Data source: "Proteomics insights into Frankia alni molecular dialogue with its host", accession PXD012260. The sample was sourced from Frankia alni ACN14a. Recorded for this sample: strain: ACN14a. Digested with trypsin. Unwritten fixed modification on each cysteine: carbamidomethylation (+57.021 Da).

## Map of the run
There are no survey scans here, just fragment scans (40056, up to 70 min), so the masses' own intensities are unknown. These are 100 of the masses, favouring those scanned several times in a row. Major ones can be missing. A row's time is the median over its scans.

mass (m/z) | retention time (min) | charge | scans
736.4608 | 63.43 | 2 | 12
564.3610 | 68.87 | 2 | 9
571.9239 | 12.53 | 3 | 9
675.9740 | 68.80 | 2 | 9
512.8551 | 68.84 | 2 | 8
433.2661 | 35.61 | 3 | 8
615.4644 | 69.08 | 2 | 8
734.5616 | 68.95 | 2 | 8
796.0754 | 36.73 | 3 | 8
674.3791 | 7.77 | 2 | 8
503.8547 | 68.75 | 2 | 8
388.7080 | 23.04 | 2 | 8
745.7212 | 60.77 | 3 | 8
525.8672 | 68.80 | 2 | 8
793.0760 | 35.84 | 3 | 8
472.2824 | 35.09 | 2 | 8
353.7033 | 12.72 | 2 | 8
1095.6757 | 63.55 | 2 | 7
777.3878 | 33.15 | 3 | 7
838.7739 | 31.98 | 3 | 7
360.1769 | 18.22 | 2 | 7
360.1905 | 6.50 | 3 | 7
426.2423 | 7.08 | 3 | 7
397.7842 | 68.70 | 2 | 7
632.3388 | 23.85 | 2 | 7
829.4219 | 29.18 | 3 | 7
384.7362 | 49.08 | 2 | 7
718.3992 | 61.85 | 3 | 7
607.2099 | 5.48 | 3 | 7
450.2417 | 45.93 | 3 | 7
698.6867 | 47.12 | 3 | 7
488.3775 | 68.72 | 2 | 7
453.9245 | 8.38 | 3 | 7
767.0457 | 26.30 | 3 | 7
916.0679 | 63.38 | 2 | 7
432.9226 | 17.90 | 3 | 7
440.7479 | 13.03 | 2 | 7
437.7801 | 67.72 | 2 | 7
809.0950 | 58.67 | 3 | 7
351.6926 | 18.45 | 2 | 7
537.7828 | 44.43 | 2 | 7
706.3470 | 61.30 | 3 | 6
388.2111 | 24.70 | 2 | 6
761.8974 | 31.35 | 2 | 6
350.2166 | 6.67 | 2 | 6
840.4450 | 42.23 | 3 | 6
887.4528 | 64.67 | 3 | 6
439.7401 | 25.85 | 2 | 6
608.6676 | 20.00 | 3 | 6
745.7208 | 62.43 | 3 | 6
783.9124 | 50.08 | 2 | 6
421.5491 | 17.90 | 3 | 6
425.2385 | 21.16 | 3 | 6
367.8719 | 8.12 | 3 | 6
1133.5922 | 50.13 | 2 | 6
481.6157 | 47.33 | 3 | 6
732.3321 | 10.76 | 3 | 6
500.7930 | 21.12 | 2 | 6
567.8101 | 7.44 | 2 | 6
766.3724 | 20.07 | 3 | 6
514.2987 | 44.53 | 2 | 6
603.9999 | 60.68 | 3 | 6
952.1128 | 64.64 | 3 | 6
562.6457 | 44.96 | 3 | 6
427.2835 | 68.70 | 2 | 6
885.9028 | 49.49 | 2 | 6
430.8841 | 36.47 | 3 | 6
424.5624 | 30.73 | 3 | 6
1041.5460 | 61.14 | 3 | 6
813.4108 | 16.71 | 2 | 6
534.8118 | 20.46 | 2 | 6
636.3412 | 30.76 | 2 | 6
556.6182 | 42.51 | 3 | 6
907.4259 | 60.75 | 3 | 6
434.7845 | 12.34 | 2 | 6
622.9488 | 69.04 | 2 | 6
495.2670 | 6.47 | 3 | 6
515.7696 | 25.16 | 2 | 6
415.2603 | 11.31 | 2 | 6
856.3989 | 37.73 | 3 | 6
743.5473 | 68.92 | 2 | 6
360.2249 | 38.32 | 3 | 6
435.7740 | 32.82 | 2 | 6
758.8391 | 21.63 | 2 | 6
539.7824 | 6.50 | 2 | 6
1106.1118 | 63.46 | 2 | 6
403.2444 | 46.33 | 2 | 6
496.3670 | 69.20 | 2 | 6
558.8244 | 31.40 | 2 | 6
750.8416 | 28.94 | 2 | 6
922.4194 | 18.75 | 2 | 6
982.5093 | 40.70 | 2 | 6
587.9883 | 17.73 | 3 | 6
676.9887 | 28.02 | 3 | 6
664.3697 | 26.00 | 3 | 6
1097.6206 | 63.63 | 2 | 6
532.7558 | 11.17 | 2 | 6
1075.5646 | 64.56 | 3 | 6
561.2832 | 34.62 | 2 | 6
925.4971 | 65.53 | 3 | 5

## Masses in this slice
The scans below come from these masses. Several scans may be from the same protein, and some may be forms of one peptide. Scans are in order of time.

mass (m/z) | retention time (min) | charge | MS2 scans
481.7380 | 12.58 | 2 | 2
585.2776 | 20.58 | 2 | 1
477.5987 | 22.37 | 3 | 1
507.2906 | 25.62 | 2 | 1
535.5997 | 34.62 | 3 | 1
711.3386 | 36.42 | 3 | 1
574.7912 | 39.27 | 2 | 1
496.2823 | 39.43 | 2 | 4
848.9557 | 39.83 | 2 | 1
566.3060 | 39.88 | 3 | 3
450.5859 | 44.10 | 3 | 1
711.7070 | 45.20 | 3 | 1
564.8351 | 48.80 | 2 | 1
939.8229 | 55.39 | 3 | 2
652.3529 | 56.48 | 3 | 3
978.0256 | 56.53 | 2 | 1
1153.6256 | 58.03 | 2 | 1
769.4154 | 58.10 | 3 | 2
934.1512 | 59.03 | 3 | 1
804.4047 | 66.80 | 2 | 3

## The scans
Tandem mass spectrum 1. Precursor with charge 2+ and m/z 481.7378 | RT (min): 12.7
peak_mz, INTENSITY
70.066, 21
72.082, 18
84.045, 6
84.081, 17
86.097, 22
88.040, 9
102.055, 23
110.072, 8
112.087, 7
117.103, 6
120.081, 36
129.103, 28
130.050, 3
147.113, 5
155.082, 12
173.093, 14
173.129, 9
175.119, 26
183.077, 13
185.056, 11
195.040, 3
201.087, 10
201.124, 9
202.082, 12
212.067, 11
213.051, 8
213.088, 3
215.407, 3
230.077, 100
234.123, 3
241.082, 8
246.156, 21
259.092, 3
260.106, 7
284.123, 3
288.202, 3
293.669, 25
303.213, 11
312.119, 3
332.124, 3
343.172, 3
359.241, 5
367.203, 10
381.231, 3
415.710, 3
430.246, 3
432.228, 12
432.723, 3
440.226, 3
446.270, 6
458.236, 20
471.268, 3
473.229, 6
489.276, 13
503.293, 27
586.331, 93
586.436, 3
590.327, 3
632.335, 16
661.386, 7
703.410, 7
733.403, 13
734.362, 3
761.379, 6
Suggested sequence: DNFPADRK
Assignment confidence: very high, 99%
Peaks accounted for: b_2 = 230.077, y_5 = 586.331, imm. F = 120.081, y_1-H2O = 129.103, y_5(2+) = 293.669, imm. P = 70.066, imm. K-NH3 = 84.081, y_4 = 489.276, y_6 = 733.403, a_2 = 202.082, b_2-H2O = 212.067, y_2 = 303.213, y_6(2+) = 367.203, a_1 = 88.040, b_2-NH3 = 213.051, imm. R-NH3 = 112.087, precursor-NH3(2+) = 473.229, y_1 = 147.113, y_4-H2O = 471.268, internal ADR = 343.172, y_7-NH3(2+) = 415.710, internal PADR = 440.226, internal PAD = 284.123

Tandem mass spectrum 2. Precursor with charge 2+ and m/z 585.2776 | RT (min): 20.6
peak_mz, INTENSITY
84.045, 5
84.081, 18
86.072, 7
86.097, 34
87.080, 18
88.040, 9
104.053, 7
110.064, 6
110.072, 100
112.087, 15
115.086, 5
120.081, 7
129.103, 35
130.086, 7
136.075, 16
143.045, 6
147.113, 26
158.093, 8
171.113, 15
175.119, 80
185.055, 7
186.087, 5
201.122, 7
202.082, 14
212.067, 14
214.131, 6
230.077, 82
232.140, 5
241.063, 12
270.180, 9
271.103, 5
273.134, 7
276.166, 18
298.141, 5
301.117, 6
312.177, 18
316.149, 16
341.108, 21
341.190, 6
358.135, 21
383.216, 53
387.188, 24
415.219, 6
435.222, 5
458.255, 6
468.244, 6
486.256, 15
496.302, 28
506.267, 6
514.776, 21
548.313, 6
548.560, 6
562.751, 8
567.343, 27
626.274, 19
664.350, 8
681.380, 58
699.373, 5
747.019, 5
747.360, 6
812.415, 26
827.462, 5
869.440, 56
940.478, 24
Suggested sequence: DNAGMNAIAHR
Assignment confidence: very high, 99%
Peaks accounted for: imm. H = 110.072, b_2 = 230.077, y_1 = 175.119, y_6 = 681.380, y_8 = 869.440, y_3 = 383.216, imm. L/I = 86.097, y_4 = 496.302, y_5 = 567.343, y_7 = 812.415, y_9 = 940.478, b_4 = 358.135, b_4-NH3 = 341.108, y_2 = 312.177, imm. R-NH3 = 112.087, a_2 = 202.082, b_2-H2O = 212.067, a_1 = 88.040, y_1-NH3 = 158.093, y_6-NH3 = 664.350, imm. M = 104.053, b_3 = 301.117, y_6(2+) = 341.190, y_8(2+) = 435.222, internal NA = 186.087

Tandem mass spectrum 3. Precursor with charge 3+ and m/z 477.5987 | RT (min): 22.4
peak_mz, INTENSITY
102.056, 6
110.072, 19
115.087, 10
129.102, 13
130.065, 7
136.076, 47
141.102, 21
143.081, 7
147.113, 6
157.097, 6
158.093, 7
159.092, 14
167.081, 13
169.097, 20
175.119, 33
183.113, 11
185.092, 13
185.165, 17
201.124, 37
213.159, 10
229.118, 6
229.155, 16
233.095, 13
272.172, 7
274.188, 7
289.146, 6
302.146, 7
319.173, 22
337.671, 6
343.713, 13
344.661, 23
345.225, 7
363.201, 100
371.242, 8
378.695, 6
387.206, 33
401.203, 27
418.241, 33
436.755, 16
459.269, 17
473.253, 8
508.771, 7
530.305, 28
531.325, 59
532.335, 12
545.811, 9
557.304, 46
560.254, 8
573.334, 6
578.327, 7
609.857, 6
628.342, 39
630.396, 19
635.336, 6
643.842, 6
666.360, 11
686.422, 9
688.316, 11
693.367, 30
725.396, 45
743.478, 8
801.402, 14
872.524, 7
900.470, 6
Suggested sequence: VGEHHQLVLVSGR
Assignment confidence: very high, 99%
Peaks accounted for: y_5 = 531.325, y_1 = 175.119, y_4 = 418.241, b_7(2+) = 401.203, b_6(2+) = 344.661, y_3 = 319.173, y_6 = 630.396, imm. H = 110.072, b_7 = 801.402, a_2 = 129.102, b_6 = 688.316, y_12(2+) = 666.360, y_7 = 743.478, b_5 = 560.254, y_3-NH3 = 302.146, y_1-NH3 = 158.093, b_2 = 157.097, imm. E = 102.056, b_8 = 900.470, y_10(2+) = 573.334

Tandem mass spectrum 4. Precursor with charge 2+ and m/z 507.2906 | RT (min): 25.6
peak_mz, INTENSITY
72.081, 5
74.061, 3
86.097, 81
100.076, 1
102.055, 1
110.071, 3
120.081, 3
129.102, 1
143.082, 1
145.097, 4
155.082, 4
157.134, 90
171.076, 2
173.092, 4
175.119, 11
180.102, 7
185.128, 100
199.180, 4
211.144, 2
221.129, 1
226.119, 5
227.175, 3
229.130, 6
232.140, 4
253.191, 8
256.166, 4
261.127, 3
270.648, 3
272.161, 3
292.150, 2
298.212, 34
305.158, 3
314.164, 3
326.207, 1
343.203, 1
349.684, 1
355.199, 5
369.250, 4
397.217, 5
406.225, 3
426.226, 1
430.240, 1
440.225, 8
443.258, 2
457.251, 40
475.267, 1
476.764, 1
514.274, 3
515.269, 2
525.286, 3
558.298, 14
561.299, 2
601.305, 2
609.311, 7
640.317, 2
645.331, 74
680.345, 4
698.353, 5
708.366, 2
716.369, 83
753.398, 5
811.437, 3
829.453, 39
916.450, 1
Suggested sequence: ALLASTPQGR
Assignment confidence: very high, 99%
Peaks accounted for: b_2 = 185.128, a_2 = 157.134, y_7 = 716.369, imm. L/I = 86.097, y_6 = 645.331, y_4 = 457.251, y_8 = 829.453, b_3 = 298.212, y_5 = 558.298, y_1 = 175.119, y_4-NH3 = 440.225, y_7-H2O = 698.353, internal PQ = 226.119, internal LL-CO = 199.180, y_2 = 232.140, b_4 = 369.250, internal LL = 227.175, y_8-H2O(2+) = 406.225, internal LAS = 272.161, y_6-H2O(2+) = 314.164, y_5-H2O(2+) = 270.648, y_8-H2O = 811.437, imm. T = 74.061, y_7-H2O(2+) = 349.684

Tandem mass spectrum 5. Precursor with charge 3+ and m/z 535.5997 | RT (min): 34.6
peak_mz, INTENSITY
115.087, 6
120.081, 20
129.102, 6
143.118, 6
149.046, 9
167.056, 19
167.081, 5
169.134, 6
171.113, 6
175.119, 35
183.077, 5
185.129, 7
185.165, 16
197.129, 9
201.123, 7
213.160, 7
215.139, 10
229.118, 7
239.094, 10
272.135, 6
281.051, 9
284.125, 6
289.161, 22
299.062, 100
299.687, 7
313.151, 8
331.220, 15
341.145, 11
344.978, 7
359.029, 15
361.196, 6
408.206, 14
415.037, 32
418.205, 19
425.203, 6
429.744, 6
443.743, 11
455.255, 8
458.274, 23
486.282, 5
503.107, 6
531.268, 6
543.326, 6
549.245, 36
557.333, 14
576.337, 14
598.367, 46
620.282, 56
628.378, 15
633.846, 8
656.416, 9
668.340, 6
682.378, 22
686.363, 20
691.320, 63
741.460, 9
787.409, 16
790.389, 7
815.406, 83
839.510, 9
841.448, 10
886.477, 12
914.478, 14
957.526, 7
Suggested sequence: FGRPVEEVAAMENR
Assignment confidence: very high, 99%
Peaks accounted for: b_7 = 815.406, y_6 = 691.320, y_5 = 620.282, y_4 = 549.245, y_1 = 175.119, y_2 = 289.161, b_6 = 686.363, imm. F = 120.081, y_3 = 418.205, a_7 = 787.409, b_8 = 914.478, b_7(2+) = 408.206, a_8 = 886.477, y_7 = 790.389, y_2-NH3 = 272.135, b_3 = 361.196

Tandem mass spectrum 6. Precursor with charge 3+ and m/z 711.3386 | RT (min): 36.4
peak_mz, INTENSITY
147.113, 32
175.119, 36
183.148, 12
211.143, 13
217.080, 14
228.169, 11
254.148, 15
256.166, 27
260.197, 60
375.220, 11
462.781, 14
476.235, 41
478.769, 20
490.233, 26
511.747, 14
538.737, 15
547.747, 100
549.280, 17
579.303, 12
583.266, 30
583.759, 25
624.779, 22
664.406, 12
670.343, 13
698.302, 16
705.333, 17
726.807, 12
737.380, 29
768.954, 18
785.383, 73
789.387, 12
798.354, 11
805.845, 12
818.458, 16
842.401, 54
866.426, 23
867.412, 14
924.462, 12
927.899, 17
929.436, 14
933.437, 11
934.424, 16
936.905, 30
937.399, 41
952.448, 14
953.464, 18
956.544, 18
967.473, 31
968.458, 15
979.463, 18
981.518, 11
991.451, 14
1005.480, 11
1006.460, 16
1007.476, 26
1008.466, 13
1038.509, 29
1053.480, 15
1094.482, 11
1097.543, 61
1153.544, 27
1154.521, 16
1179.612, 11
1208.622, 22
Suggested sequence: [+42.0106]-TIRQEDGHDATEGTGFDLK
Assignment confidence: high, 90%
Peaks accounted for: b_9(2+) = 547.747, b_6 = 785.383, y_2 = 260.197, b_7 = 842.401, b_17(2+) iso1 = 937.399, y_1 = 147.113, y_9 = 967.473, b_10(2+) = 583.266, b_17(2+) = 936.905, y_7 = 737.380, y_10 = 1038.509, y_11 = 1153.544, b_8(2+) = 490.233, y_8 = 866.426, b_11-H2O(2+) = 624.779, b_8 = 979.463, precursor-H2O(3+) = 705.333, b_17-H2O(2+) = 927.899, b_12(2+) = 698.302, b_9-H2O(2+) = 538.737, y_17-H2O(2+) = 929.436, b_5 = 670.343, y_5 = 579.303, b_13(2+) = 726.807, b_15(2+) = 805.845, b_9 = 1094.482, y_3 = 375.220

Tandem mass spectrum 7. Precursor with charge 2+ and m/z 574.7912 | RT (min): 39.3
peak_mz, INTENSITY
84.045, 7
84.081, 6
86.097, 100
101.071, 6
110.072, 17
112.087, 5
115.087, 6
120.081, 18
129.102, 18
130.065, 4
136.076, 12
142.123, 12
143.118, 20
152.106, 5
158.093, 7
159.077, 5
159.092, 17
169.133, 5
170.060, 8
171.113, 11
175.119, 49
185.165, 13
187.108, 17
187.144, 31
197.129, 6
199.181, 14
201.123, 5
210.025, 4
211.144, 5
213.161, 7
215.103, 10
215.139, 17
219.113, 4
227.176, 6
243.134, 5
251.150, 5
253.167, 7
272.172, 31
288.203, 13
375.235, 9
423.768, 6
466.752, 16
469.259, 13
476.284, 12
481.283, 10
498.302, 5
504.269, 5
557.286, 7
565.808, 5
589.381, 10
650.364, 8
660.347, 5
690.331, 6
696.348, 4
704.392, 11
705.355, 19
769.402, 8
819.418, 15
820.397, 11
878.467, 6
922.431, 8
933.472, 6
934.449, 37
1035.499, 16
Suggested sequence: LTDDDLTSLR
Assignment confidence: very high, 99%
Peaks accounted for: imm. L/I = 86.097, y_1 = 175.119, y_8 = 934.449, a_2 = 187.144, b_2 = 215.139, y_9 = 1035.499, y_7 = 819.418, y_2 = 288.203, y_4 = 476.284, y_6 = 704.392, y_3 = 375.235, y_1-NH3 = 158.093, b_2-H2O = 197.129, imm. R-NH3 = 112.087, internal SL = 201.123

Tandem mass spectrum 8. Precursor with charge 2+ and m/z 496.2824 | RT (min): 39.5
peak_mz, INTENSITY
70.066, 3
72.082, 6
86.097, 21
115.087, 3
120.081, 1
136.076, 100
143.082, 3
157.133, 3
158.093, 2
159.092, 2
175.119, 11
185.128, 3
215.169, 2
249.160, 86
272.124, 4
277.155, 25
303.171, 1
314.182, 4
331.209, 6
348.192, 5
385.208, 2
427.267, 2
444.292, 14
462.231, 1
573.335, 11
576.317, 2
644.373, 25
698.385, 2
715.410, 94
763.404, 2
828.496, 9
Suggested sequence: YLAAELGVR
Assignment confidence: very high, 99%
Peaks accounted for: imm. Y = 136.076, y_7 = 715.410, a_2 = 249.160, b_2 = 277.155, y_6 = 644.373, imm. L/I = 86.097, y_4 = 444.292, y_1 = 175.119, y_5 = 573.335, y_8 = 828.496, imm. V = 72.082, y_3 = 331.209, b_3 = 348.192, internal AAE = 272.124, y_3-NH3 = 314.182, internal AA = 143.082, internal LA = 185.128, internal AA-CO = 115.087, internal LA-CO = 157.133, y_7-NH3 = 698.385, y_4-NH3 = 427.267, y_1-NH3 = 158.093, internal LAAE = 385.208

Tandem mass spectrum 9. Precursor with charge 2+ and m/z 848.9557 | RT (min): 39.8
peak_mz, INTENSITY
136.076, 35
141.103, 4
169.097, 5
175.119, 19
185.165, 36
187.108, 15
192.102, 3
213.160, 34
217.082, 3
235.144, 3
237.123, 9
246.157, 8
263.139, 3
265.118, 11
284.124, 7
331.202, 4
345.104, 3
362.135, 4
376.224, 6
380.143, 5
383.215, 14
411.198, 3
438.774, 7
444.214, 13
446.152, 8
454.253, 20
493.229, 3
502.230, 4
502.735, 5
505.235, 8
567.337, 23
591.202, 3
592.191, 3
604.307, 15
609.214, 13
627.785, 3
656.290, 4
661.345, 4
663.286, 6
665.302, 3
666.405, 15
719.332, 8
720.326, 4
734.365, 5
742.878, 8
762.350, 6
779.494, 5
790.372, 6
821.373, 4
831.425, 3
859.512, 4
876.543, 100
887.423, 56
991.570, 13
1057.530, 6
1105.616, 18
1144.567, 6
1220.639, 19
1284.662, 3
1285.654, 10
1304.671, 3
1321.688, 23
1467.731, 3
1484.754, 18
Suggested sequence: IVYTDNDPIVLAHAR
Assignment confidence: very high, 99%
Peaks accounted for: y_8 = 876.543, a_2 = 185.165, imm. Y = 136.076, b_2 = 213.160, y_12 = 1321.688, y_5 = 567.337, y_4 = 454.253, y_1 = 175.119, y_11 = 1220.639, y_13 = 1484.754, y_10 = 1105.616, y_6 = 666.405, y_3 = 383.215, y_9 = 991.570, internal YT = 265.118, internal YT-CO = 237.123, internal TDND = 446.152, y_2 = 246.157, y_13(2+) = 742.878, y_8(2+) = 438.774, b_3 = 376.224, internal YTD = 380.143, y_7 = 779.494, y_13-NH3(2+) = 734.365, internal YTD-H2O = 362.135, y_12(2+) = 661.345, y_8-NH3 = 859.512, b_7 = 821.373, y_13-NH3 = 1467.731, internal DND = 345.104, y_12-NH3 = 1304.671, internal VY-CO = 235.144, internal VY = 263.139, internal TD = 217.082
Probable co-eluting peptide: DVPGDQHQVGTTYSGLPADVSAGDR (3+), giving y_5 = 505.235, y_6 = 604.307, y_7 = 719.332, y_8 = 790.372, y_9 = 887.423, y_11 = 1057.530, y_12 = 1144.567

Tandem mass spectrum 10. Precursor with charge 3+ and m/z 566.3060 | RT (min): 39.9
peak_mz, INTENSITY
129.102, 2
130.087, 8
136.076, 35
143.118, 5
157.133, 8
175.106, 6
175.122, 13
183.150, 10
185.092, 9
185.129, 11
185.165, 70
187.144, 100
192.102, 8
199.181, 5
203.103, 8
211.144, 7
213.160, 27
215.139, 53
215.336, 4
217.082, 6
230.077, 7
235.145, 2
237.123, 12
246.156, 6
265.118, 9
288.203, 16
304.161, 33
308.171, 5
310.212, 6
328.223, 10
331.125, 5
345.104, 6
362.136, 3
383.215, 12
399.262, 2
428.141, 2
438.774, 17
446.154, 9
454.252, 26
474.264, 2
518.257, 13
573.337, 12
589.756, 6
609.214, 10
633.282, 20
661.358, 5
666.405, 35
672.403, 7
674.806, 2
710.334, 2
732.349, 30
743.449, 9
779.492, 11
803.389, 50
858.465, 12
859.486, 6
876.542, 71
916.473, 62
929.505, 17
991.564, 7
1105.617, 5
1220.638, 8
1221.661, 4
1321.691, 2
Same neutral mass as scan 9, at another charge and at about the same time. Shared peaks include scan 9's y_6, y_7, y_8, y_8(2+), y_9, y_10, y_11 and y_12.
Suggested sequence: IVYTDNDPIVLAHAR
Assignment confidence: very high, 99%
Peaks accounted for: y_8 = 876.542, a_2 = 185.165, y_6 = 666.405, imm. Y = 136.076, b_2 = 213.160, y_4 = 454.252, y_8(2+) = 438.774, y_1 = 175.122, y_3 = 383.215, y_7 = 779.492, internal TDND = 446.154, y_11 = 1220.638, y_9 = 991.564, y_2 = 246.156, internal DND = 345.104, internal PIV = 310.212, y_10 = 1105.617, internal TDN = 331.125, y_12 = 1321.691

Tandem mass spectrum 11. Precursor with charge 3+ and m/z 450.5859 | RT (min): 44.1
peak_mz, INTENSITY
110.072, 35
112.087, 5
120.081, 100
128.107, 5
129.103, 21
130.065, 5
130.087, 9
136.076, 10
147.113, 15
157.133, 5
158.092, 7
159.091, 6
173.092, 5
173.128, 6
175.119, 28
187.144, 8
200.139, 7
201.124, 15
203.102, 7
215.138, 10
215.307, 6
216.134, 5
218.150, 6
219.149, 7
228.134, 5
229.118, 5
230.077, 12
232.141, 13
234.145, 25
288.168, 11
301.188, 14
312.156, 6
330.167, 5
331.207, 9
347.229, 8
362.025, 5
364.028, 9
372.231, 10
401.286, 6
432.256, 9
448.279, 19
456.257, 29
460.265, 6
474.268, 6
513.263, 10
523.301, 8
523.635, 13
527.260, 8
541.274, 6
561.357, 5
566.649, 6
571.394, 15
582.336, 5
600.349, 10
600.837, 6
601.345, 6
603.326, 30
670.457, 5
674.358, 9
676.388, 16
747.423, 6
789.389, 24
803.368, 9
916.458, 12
Suggested sequence: LRADFADITLSK
Assignment confidence: very high, 99%
Peaks accounted for: imm. F = 120.081, b_5 = 603.326, b_4 = 456.257, y_2 = 234.145, b_7 = 789.389, y_1-H2O = 129.103, y_4 = 448.279, y_6 = 676.388, y_1 = 147.113, b_6 = 674.358, y_1-NH3 = 130.087, y_3 = 347.229, internal DIT-H2O = 312.156, y_7 = 747.423, imm. R-NH3 = 112.087, y_5 = 561.357, y_2-H2O = 216.134, internal DIT = 330.167

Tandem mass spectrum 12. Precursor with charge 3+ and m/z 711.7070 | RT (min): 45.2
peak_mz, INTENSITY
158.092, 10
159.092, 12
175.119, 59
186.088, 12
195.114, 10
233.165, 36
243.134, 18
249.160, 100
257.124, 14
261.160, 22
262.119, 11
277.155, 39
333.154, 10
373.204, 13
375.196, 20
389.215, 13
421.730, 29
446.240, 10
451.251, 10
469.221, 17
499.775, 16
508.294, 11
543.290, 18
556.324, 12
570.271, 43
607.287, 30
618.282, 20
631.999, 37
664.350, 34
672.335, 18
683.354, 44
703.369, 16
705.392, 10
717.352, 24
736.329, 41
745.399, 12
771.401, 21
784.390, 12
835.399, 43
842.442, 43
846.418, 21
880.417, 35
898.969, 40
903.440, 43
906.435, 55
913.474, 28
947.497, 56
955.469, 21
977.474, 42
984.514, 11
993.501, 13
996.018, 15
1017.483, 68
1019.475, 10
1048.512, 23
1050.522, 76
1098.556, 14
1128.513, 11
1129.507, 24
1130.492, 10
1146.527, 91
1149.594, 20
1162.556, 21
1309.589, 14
Suggested sequence: AAPPPAQLTHVGLYVNDVDR
Assignment confidence: very high, 99%
Peaks accounted for: y_9 = 1050.522, y_1 = 175.119, y_17(2+) = 947.497, y_16(2+) = 898.969, y_17(3+) = 631.999, y_7 = 880.417, y_18(3+) = 664.350, b_18-H2O(2+) = 913.474, y_6 = 717.352, y_10 = 1149.594, y_5 = 618.282, y_18(2+) = 996.018, y_3 = 389.215, y_8 = 993.501, b_10 = 984.514, y_1-NH3 = 158.092, y_3(2+) = 195.114
Probable co-eluting peptide: LYENGYITYMR (2+), giving b_2 = 277.155, y_3 = 469.221, y_4 = 570.271, y_5 = 683.354, y_6 = 846.418, y_7 = 903.440, y_8 = 1017.483, y_9 = 1146.527, y_10 = 1309.589

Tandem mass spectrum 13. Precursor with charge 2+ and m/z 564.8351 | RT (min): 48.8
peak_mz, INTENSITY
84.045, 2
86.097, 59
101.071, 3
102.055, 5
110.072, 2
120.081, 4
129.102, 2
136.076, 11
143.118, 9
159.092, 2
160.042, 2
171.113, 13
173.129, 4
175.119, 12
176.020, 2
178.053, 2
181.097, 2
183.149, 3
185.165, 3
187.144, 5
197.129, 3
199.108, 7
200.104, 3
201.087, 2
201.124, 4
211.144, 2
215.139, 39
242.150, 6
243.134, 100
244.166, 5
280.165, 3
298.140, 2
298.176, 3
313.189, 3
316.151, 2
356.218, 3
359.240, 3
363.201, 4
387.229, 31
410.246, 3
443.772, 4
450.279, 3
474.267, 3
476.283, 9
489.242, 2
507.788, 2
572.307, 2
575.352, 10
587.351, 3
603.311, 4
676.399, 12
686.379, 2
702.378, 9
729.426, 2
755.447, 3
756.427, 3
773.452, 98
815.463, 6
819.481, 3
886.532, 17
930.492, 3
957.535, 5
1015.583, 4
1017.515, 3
Suggested sequence: IEIPTVITSR
Assignment confidence: very high, 99%
Peaks accounted for: b_2 = 243.134, y_7 = 773.452, imm. L/I = 86.097, a_2 = 215.139, y_7(2+) = 387.229, y_8 = 886.532, internal PT-CO = 171.113, y_1 = 175.119, y_6 = 676.399, y_5 = 575.352, y_4 = 476.283, internal PT = 199.108, imm. E = 102.055, y_3 = 363.201, y_9 = 1015.583, y_8(2+) = 443.772, internal PTV = 298.176, y_7-H2O = 755.447, internal PTV-H2O = 280.165, y_7-NH3 = 756.427, b_3 = 356.218, internal IP-CO = 183.149, internal PT-H2O = 181.097, imm. E-H2O = 84.045, internal IP = 211.144
Probable co-eluting peptide: LSDLDLALDR (2+), giving b_2 = 201.124, b_3 = 316.151, y_4 = 474.267, y_5 = 587.351, y_6 = 702.378, y_7 = 815.463, y_8 = 930.492, y_9 = 1017.515

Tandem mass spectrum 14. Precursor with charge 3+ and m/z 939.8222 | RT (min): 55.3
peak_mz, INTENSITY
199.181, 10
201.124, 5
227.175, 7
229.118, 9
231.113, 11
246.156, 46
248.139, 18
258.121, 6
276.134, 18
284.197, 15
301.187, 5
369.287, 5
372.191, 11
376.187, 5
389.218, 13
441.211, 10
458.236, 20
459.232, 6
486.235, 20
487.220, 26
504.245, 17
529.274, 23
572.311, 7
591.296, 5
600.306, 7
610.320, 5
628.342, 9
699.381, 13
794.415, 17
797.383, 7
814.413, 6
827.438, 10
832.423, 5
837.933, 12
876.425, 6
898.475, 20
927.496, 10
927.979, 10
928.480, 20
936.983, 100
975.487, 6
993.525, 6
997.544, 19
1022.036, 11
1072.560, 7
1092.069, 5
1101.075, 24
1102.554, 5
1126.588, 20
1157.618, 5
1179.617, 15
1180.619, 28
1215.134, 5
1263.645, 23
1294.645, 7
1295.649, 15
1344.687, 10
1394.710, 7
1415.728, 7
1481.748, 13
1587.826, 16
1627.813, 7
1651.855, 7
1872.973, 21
Suggested sequence: QFLDIGTGIPTSPNLHEVAQAVAPDAR
Assignment confidence: very high, 99%
Peaks accounted for: y_18(2+) = 936.983, y_2 = 246.156, b_23(2+) = 1180.619, b_4-NH3 = 487.220, y_22(2+) = 1101.075, y_5 = 529.274, y_12 = 1263.645, y_18 = 1872.973, y_11 = 1126.588, b_4-H2O = 486.235, y_9 = 898.475, y_4 = 458.236, b_9-NH3 = 928.480, y_10 = 997.544, a_2 = 248.139, b_2 = 276.134, y_15(2+) = 794.415, b_4 = 504.245, y_15 = 1587.826, y_7 = 699.381, b_3 = 389.218, y_16(2+) = 837.933, y_20(2+) = 1022.036, b_3-NH3 = 372.191, y_8 = 827.438, y_18-H2O(2+) = 927.979, b_9-H2O = 927.496, y_4-NH3 = 441.211, internal LD = 229.118, y_6 = 628.342, y_21(2+) = 1072.560, b_5-NH3 = 600.306, b_8-H2O = 814.413, y_19(2+) = 993.525, b_2-H2O = 258.121, internal LD-CO = 201.124, internal PTSPNL = 610.320, y_23(2+) = 1157.618, internal FLD = 376.187, y_24(2+) = 1215.134, b_8 = 832.423, y_22-H2O(2+) = 1092.069

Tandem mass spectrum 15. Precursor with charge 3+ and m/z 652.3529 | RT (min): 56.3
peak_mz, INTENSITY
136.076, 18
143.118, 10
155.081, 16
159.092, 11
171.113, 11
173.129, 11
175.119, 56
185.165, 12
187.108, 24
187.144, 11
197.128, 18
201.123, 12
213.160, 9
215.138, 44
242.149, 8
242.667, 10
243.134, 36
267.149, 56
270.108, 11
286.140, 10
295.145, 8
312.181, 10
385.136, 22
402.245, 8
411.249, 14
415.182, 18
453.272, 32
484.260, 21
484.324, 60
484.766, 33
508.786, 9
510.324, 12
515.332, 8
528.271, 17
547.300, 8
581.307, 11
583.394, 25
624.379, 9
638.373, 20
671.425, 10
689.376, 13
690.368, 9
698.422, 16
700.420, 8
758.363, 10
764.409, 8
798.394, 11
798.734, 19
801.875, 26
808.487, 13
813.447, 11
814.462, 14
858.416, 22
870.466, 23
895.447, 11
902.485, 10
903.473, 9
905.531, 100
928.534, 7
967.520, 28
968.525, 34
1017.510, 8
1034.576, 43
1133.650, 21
Suggested sequence: FFDGLELVEPGLQVVHR
Assignment confidence: very high, 99%
Peaks accounted for: y_8 = 905.531, y_1 = 175.119, a_2 = 267.149, y_9 = 1034.576, y_8(2+) = 453.272, y_10 = 1133.650, y_5 = 638.373, internal DGLE = 415.182, y_3 = 411.249, y_7 = 808.487, y_4 = 510.324, y_2 = 312.181, internal DGL = 286.140, y_9-H2O(2+) = 508.786, b_8-H2O = 903.473, b_2 = 295.145

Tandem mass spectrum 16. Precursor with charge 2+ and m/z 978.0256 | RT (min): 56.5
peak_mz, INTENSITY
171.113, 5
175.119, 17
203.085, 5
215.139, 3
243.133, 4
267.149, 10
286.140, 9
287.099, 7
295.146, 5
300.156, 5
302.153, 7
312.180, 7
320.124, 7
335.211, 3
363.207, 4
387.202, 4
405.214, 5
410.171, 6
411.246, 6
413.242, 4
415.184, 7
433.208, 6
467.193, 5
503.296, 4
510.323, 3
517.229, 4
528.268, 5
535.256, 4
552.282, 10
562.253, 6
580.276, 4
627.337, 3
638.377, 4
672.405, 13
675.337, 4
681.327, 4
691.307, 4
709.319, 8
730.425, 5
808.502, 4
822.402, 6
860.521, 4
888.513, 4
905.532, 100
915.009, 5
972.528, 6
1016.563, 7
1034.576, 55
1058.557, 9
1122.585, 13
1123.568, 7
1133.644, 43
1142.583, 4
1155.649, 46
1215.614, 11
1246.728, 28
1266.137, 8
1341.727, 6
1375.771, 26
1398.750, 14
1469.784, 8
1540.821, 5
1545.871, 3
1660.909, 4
The same neutral mass as scan 15, at another charge and at about the same time. Recurring here: scan 15's b_2, y_1, y_2, y_3, y_5, y_8, y_9 and y_10.
Suggested sequence: FFDGLELVEPGLQVVHR
Assignment confidence: very high, 99%
Peaks accounted for: y_8 = 905.532, y_9 = 1034.576, y_10 = 1133.644, y_11 = 1246.728, y_12 = 1375.771, y_1 = 175.119, a_2 = 267.149, a_5 = 552.282, internal DGL = 286.140, b_6 = 709.319, internal FDG = 320.124, y_9-H2O = 1016.563, internal DGLE = 415.184, y_2 = 312.180, internal FDGL = 433.208, b_3 = 410.171, y_3 = 411.246, b_7 = 822.402, b_4 = 467.193, b_2 = 295.146, internal GLE = 300.156, internal GL = 171.113, y_8-NH3 = 888.513, internal LE = 243.133, y_15 = 1660.909, b_5 = 580.276, y_5 = 638.377, a_6 = 681.327, b_6-H2O = 691.307, internal GLEL = 413.242, y_14 = 1545.871, internal LE-CO = 215.139

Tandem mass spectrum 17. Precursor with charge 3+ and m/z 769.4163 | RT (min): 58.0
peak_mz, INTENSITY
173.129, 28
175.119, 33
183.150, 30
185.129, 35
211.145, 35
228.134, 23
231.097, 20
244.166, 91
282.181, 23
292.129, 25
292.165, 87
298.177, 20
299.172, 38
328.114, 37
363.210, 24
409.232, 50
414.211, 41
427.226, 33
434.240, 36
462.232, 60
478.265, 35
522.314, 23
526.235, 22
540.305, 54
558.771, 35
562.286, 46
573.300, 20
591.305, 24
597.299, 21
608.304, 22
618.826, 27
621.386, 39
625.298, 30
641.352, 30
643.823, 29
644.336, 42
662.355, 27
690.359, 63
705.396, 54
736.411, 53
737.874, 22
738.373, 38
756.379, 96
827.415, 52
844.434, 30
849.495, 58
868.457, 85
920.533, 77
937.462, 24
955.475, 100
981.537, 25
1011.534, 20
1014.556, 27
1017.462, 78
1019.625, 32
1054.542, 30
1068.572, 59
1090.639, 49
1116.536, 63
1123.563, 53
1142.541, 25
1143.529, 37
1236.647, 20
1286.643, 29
Suggested sequence: AIPLSELTDAQVSIYGAVAYKP
Assignment confidence: high, 90%
Peaks accounted for: y_2 = 244.166, y_8 = 868.457, y_10 = 1068.572, y_7 = 705.396, b_2 = 185.129, y_4 = 478.265, y_9 = 981.537, b_3 = 282.181, b_10 = 1011.534
Probable co-eluting peptide: GRDYVVPDDVVAVALDVLPHR (3+), giving y_1 = 175.119, y_3 = 409.232, y_4 = 522.314, y_5 = 621.386, b_6 = 690.359, y_6 = 736.411, y_7 = 849.495, y_8 = 920.533, b_9 = 1017.462, y_10 = 1090.639, b_10 = 1116.536, b_12 = 1286.643

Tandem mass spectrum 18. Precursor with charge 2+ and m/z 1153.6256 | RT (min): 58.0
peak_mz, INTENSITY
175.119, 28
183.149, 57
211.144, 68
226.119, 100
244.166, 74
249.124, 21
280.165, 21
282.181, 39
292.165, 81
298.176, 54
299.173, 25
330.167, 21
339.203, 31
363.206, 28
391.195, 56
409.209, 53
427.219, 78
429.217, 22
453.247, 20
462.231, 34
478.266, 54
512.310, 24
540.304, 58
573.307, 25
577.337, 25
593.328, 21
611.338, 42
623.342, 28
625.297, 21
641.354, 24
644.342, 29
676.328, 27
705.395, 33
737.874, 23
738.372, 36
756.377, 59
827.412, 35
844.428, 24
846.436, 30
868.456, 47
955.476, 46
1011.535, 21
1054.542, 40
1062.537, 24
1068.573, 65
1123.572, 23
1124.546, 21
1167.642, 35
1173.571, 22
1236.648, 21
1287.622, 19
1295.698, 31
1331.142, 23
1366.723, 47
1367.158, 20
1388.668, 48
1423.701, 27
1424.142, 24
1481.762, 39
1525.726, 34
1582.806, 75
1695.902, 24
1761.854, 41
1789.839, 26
The same neutral mass as scan 17, in a different charge state and at about the same time. The peaks in common include that scan's b_3, b_10, y_2, y_4, y_7, y_8 and y_10.
Suggested sequence: AIPLSELTDAQVSIYGAVAYKP
Assignment confidence: high, 90%
Peaks accounted for: internal PLSE = 427.219, y_15 = 1582.806, y_2 = 244.166, y_10 = 1068.573, internal PLSEL = 540.304, internal YGAV = 391.195, y_4 = 478.266, internal PLS = 298.176, y_8 = 868.456, y_13 = 1366.723, b_6 = 611.338, b_3 = 282.181, y_14 = 1481.762, y_11 = 1167.642, y_7 = 705.395, y_12 = 1295.698, internal AQV = 299.173, y_5 = 577.337, internal PLSELT = 641.354, y_16 = 1695.902, b_6-H2O = 593.328, internal LSE = 330.167, b_10 = 1011.535, internal PLS-H2O = 280.165

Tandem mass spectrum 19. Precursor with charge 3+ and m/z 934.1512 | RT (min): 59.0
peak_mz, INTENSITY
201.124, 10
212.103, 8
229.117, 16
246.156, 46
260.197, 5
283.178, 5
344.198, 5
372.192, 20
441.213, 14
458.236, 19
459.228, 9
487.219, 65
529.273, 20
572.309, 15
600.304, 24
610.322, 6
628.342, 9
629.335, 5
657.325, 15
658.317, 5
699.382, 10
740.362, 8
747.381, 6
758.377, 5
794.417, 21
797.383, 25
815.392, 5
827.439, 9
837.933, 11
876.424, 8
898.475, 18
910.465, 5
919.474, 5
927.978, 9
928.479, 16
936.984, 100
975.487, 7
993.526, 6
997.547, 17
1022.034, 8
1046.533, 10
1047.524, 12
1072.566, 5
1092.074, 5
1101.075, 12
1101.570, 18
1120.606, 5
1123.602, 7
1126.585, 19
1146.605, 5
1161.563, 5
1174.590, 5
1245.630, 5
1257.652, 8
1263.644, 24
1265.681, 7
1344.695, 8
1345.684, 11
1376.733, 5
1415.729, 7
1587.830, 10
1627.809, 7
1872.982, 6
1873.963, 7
Compared with scan 14, this peptide measures about 17.01 Da lighter. Recurring here: scan 14's y_12, y_15, y_15(2+), y_18(2+), y_19(2+), y_20(2+), y_21(2+) and y_22(2+). Shifted by that mass: that scan's b_8 to 815.392.
Suggested sequence: [-17.0265]-QFLDIGTGIPTSPNLHEVAQAVAPDAR
Assignment confidence: very high, 99%
Peaks accounted for: y_18(2+) = 936.984, b_4 = 487.219, y_2 = 246.156, b_8-H2O = 797.383, b_5 = 600.304, y_12 = 1263.644, y_15(2+) = 794.417, b_3 = 372.192, y_5 = 529.273, b_11 = 1126.585, y_4 = 458.236, y_9 = 898.475, y_22(2+) iso1 = 1101.570, y_10 = 997.547, internal LD = 229.117, b_9 = 928.479, a_5 = 572.309, b_6 = 657.325, y_4-NH3 = 441.213, y_22(2+) = 1101.075, b_16(2+) = 837.933, y_15 = 1587.830, y_7 = 699.382, internal LD-CO = 201.124, y_18-H2O(2+) = 927.978, y_6 = 628.342, y_8 = 827.439, b_7-H2O = 740.362, y_20(2+) = 1022.034, internal PN = 212.103, y_19(2+) = 993.526, internal PTSPNL = 610.322, a_6 = 629.335, b_7 = 758.377, y_12-H2O = 1245.630, y_22-H2O(2+) = 1092.074, y_21(2+) = 1072.566, a_3 = 344.198, y_13 = 1376.733, b_8 = 815.392, b_9-H2O = 910.465

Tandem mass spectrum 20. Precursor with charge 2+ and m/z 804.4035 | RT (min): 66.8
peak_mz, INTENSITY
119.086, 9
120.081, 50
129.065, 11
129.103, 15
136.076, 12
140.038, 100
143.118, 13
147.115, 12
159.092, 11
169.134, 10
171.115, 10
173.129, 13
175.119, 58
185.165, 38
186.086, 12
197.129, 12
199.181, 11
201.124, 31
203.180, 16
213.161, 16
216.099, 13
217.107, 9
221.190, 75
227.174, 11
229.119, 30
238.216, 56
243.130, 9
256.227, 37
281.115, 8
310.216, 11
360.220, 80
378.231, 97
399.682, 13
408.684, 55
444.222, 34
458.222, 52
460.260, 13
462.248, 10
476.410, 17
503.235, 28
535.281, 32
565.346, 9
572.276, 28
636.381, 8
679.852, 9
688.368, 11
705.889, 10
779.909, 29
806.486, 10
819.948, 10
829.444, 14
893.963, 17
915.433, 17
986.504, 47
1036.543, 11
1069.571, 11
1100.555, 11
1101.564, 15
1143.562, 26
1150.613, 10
Suggested sequence: not identified

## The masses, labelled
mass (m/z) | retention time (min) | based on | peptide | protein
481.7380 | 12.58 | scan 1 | DNFPADRK | Methyltransferase (Q0RGB6)
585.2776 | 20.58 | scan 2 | DNAGMNAIAHR | Acetyltranferase (Q0RT00)
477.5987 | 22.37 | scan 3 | VGEHHQLVLVSGR | VOC domain-containing protein (Q0RKA8)
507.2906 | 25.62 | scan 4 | ALLASTPQGR | Methyltransferase (Q0RGB6)
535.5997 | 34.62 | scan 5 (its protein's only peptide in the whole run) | FGRPVEEVAAMENR | DSBA-like thioredoxin domain-containing protein (Q0RIJ7) (rests on one peptide)
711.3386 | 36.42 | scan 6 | [+42.0106]-TIRQEDGHDATEGTGFDLK | Methyltransferase (Q0RGB6)
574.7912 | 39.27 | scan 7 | LTDDDLTSLR | VOC domain-containing protein (Q0RKA8)
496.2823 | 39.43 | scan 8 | YLAAELGVR | Methyltransferase (Q0RGB6)
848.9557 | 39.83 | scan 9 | IVYTDNDPIVLAHAR | Methyltransferase (Q0RGB6)
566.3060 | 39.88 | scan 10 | IVYTDNDPIVLAHAR | Methyltransferase (Q0RGB6)
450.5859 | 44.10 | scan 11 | LRADFADITLSK | MerR-family regulatory protein (Q0RNG7)
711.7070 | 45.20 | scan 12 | AAPPPAQLTHVGLYVNDVDR | VOC domain-containing protein (Q0RKA8)
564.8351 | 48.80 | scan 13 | IEIPTVITSR | Acetyltranferase (Q0RT00)
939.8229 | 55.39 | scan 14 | QFLDIGTGIPTSPNLHEVAQAVAPDAR | Methyltransferase (Q0RGB6)
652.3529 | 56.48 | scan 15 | FFDGLELVEPGLQVVHR | Methyltransferase (Q0RGB6)
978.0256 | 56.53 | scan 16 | FFDGLELVEPGLQVVHR | Methyltransferase (Q0RGB6)
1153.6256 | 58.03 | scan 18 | AIPLSELTDAQVSIYGAVAYKP | Methyltransferase (Q0RGB6)
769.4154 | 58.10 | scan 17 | AIPLSELTDAQVSIYGAVAYKP | Methyltransferase (Q0RGB6)
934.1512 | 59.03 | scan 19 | [-17.0265]-QFLDIGTGIPTSPNLHEVAQAVAPDAR | Methyltransferase (Q0RGB6)
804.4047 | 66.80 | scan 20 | unknown | -

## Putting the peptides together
- Scans 1, 4, 6, 8, 9, 10, 14, 15, 16, 17, 18 and 19: 8 peptides of Methyltransferase (FRAAL4831, Q0RGB6). These scans cover residues 2-20, 38-45, 74-134, 236-252 and 281-302 of its 302 residues.
- Scans 2 and 13: 2 peptides of Acetyltranferase (FRAAL0629, Q0RT00). These scans cover residues 11-20 and 143-153 of its 210 residues.
- Scans 3, 7 and 12: 3 peptides of VOC domain-containing protein (FRAAL3406, Q0RKA8). These scans cover residues 2-21, 52-64 and 81-90 of its 186 residues.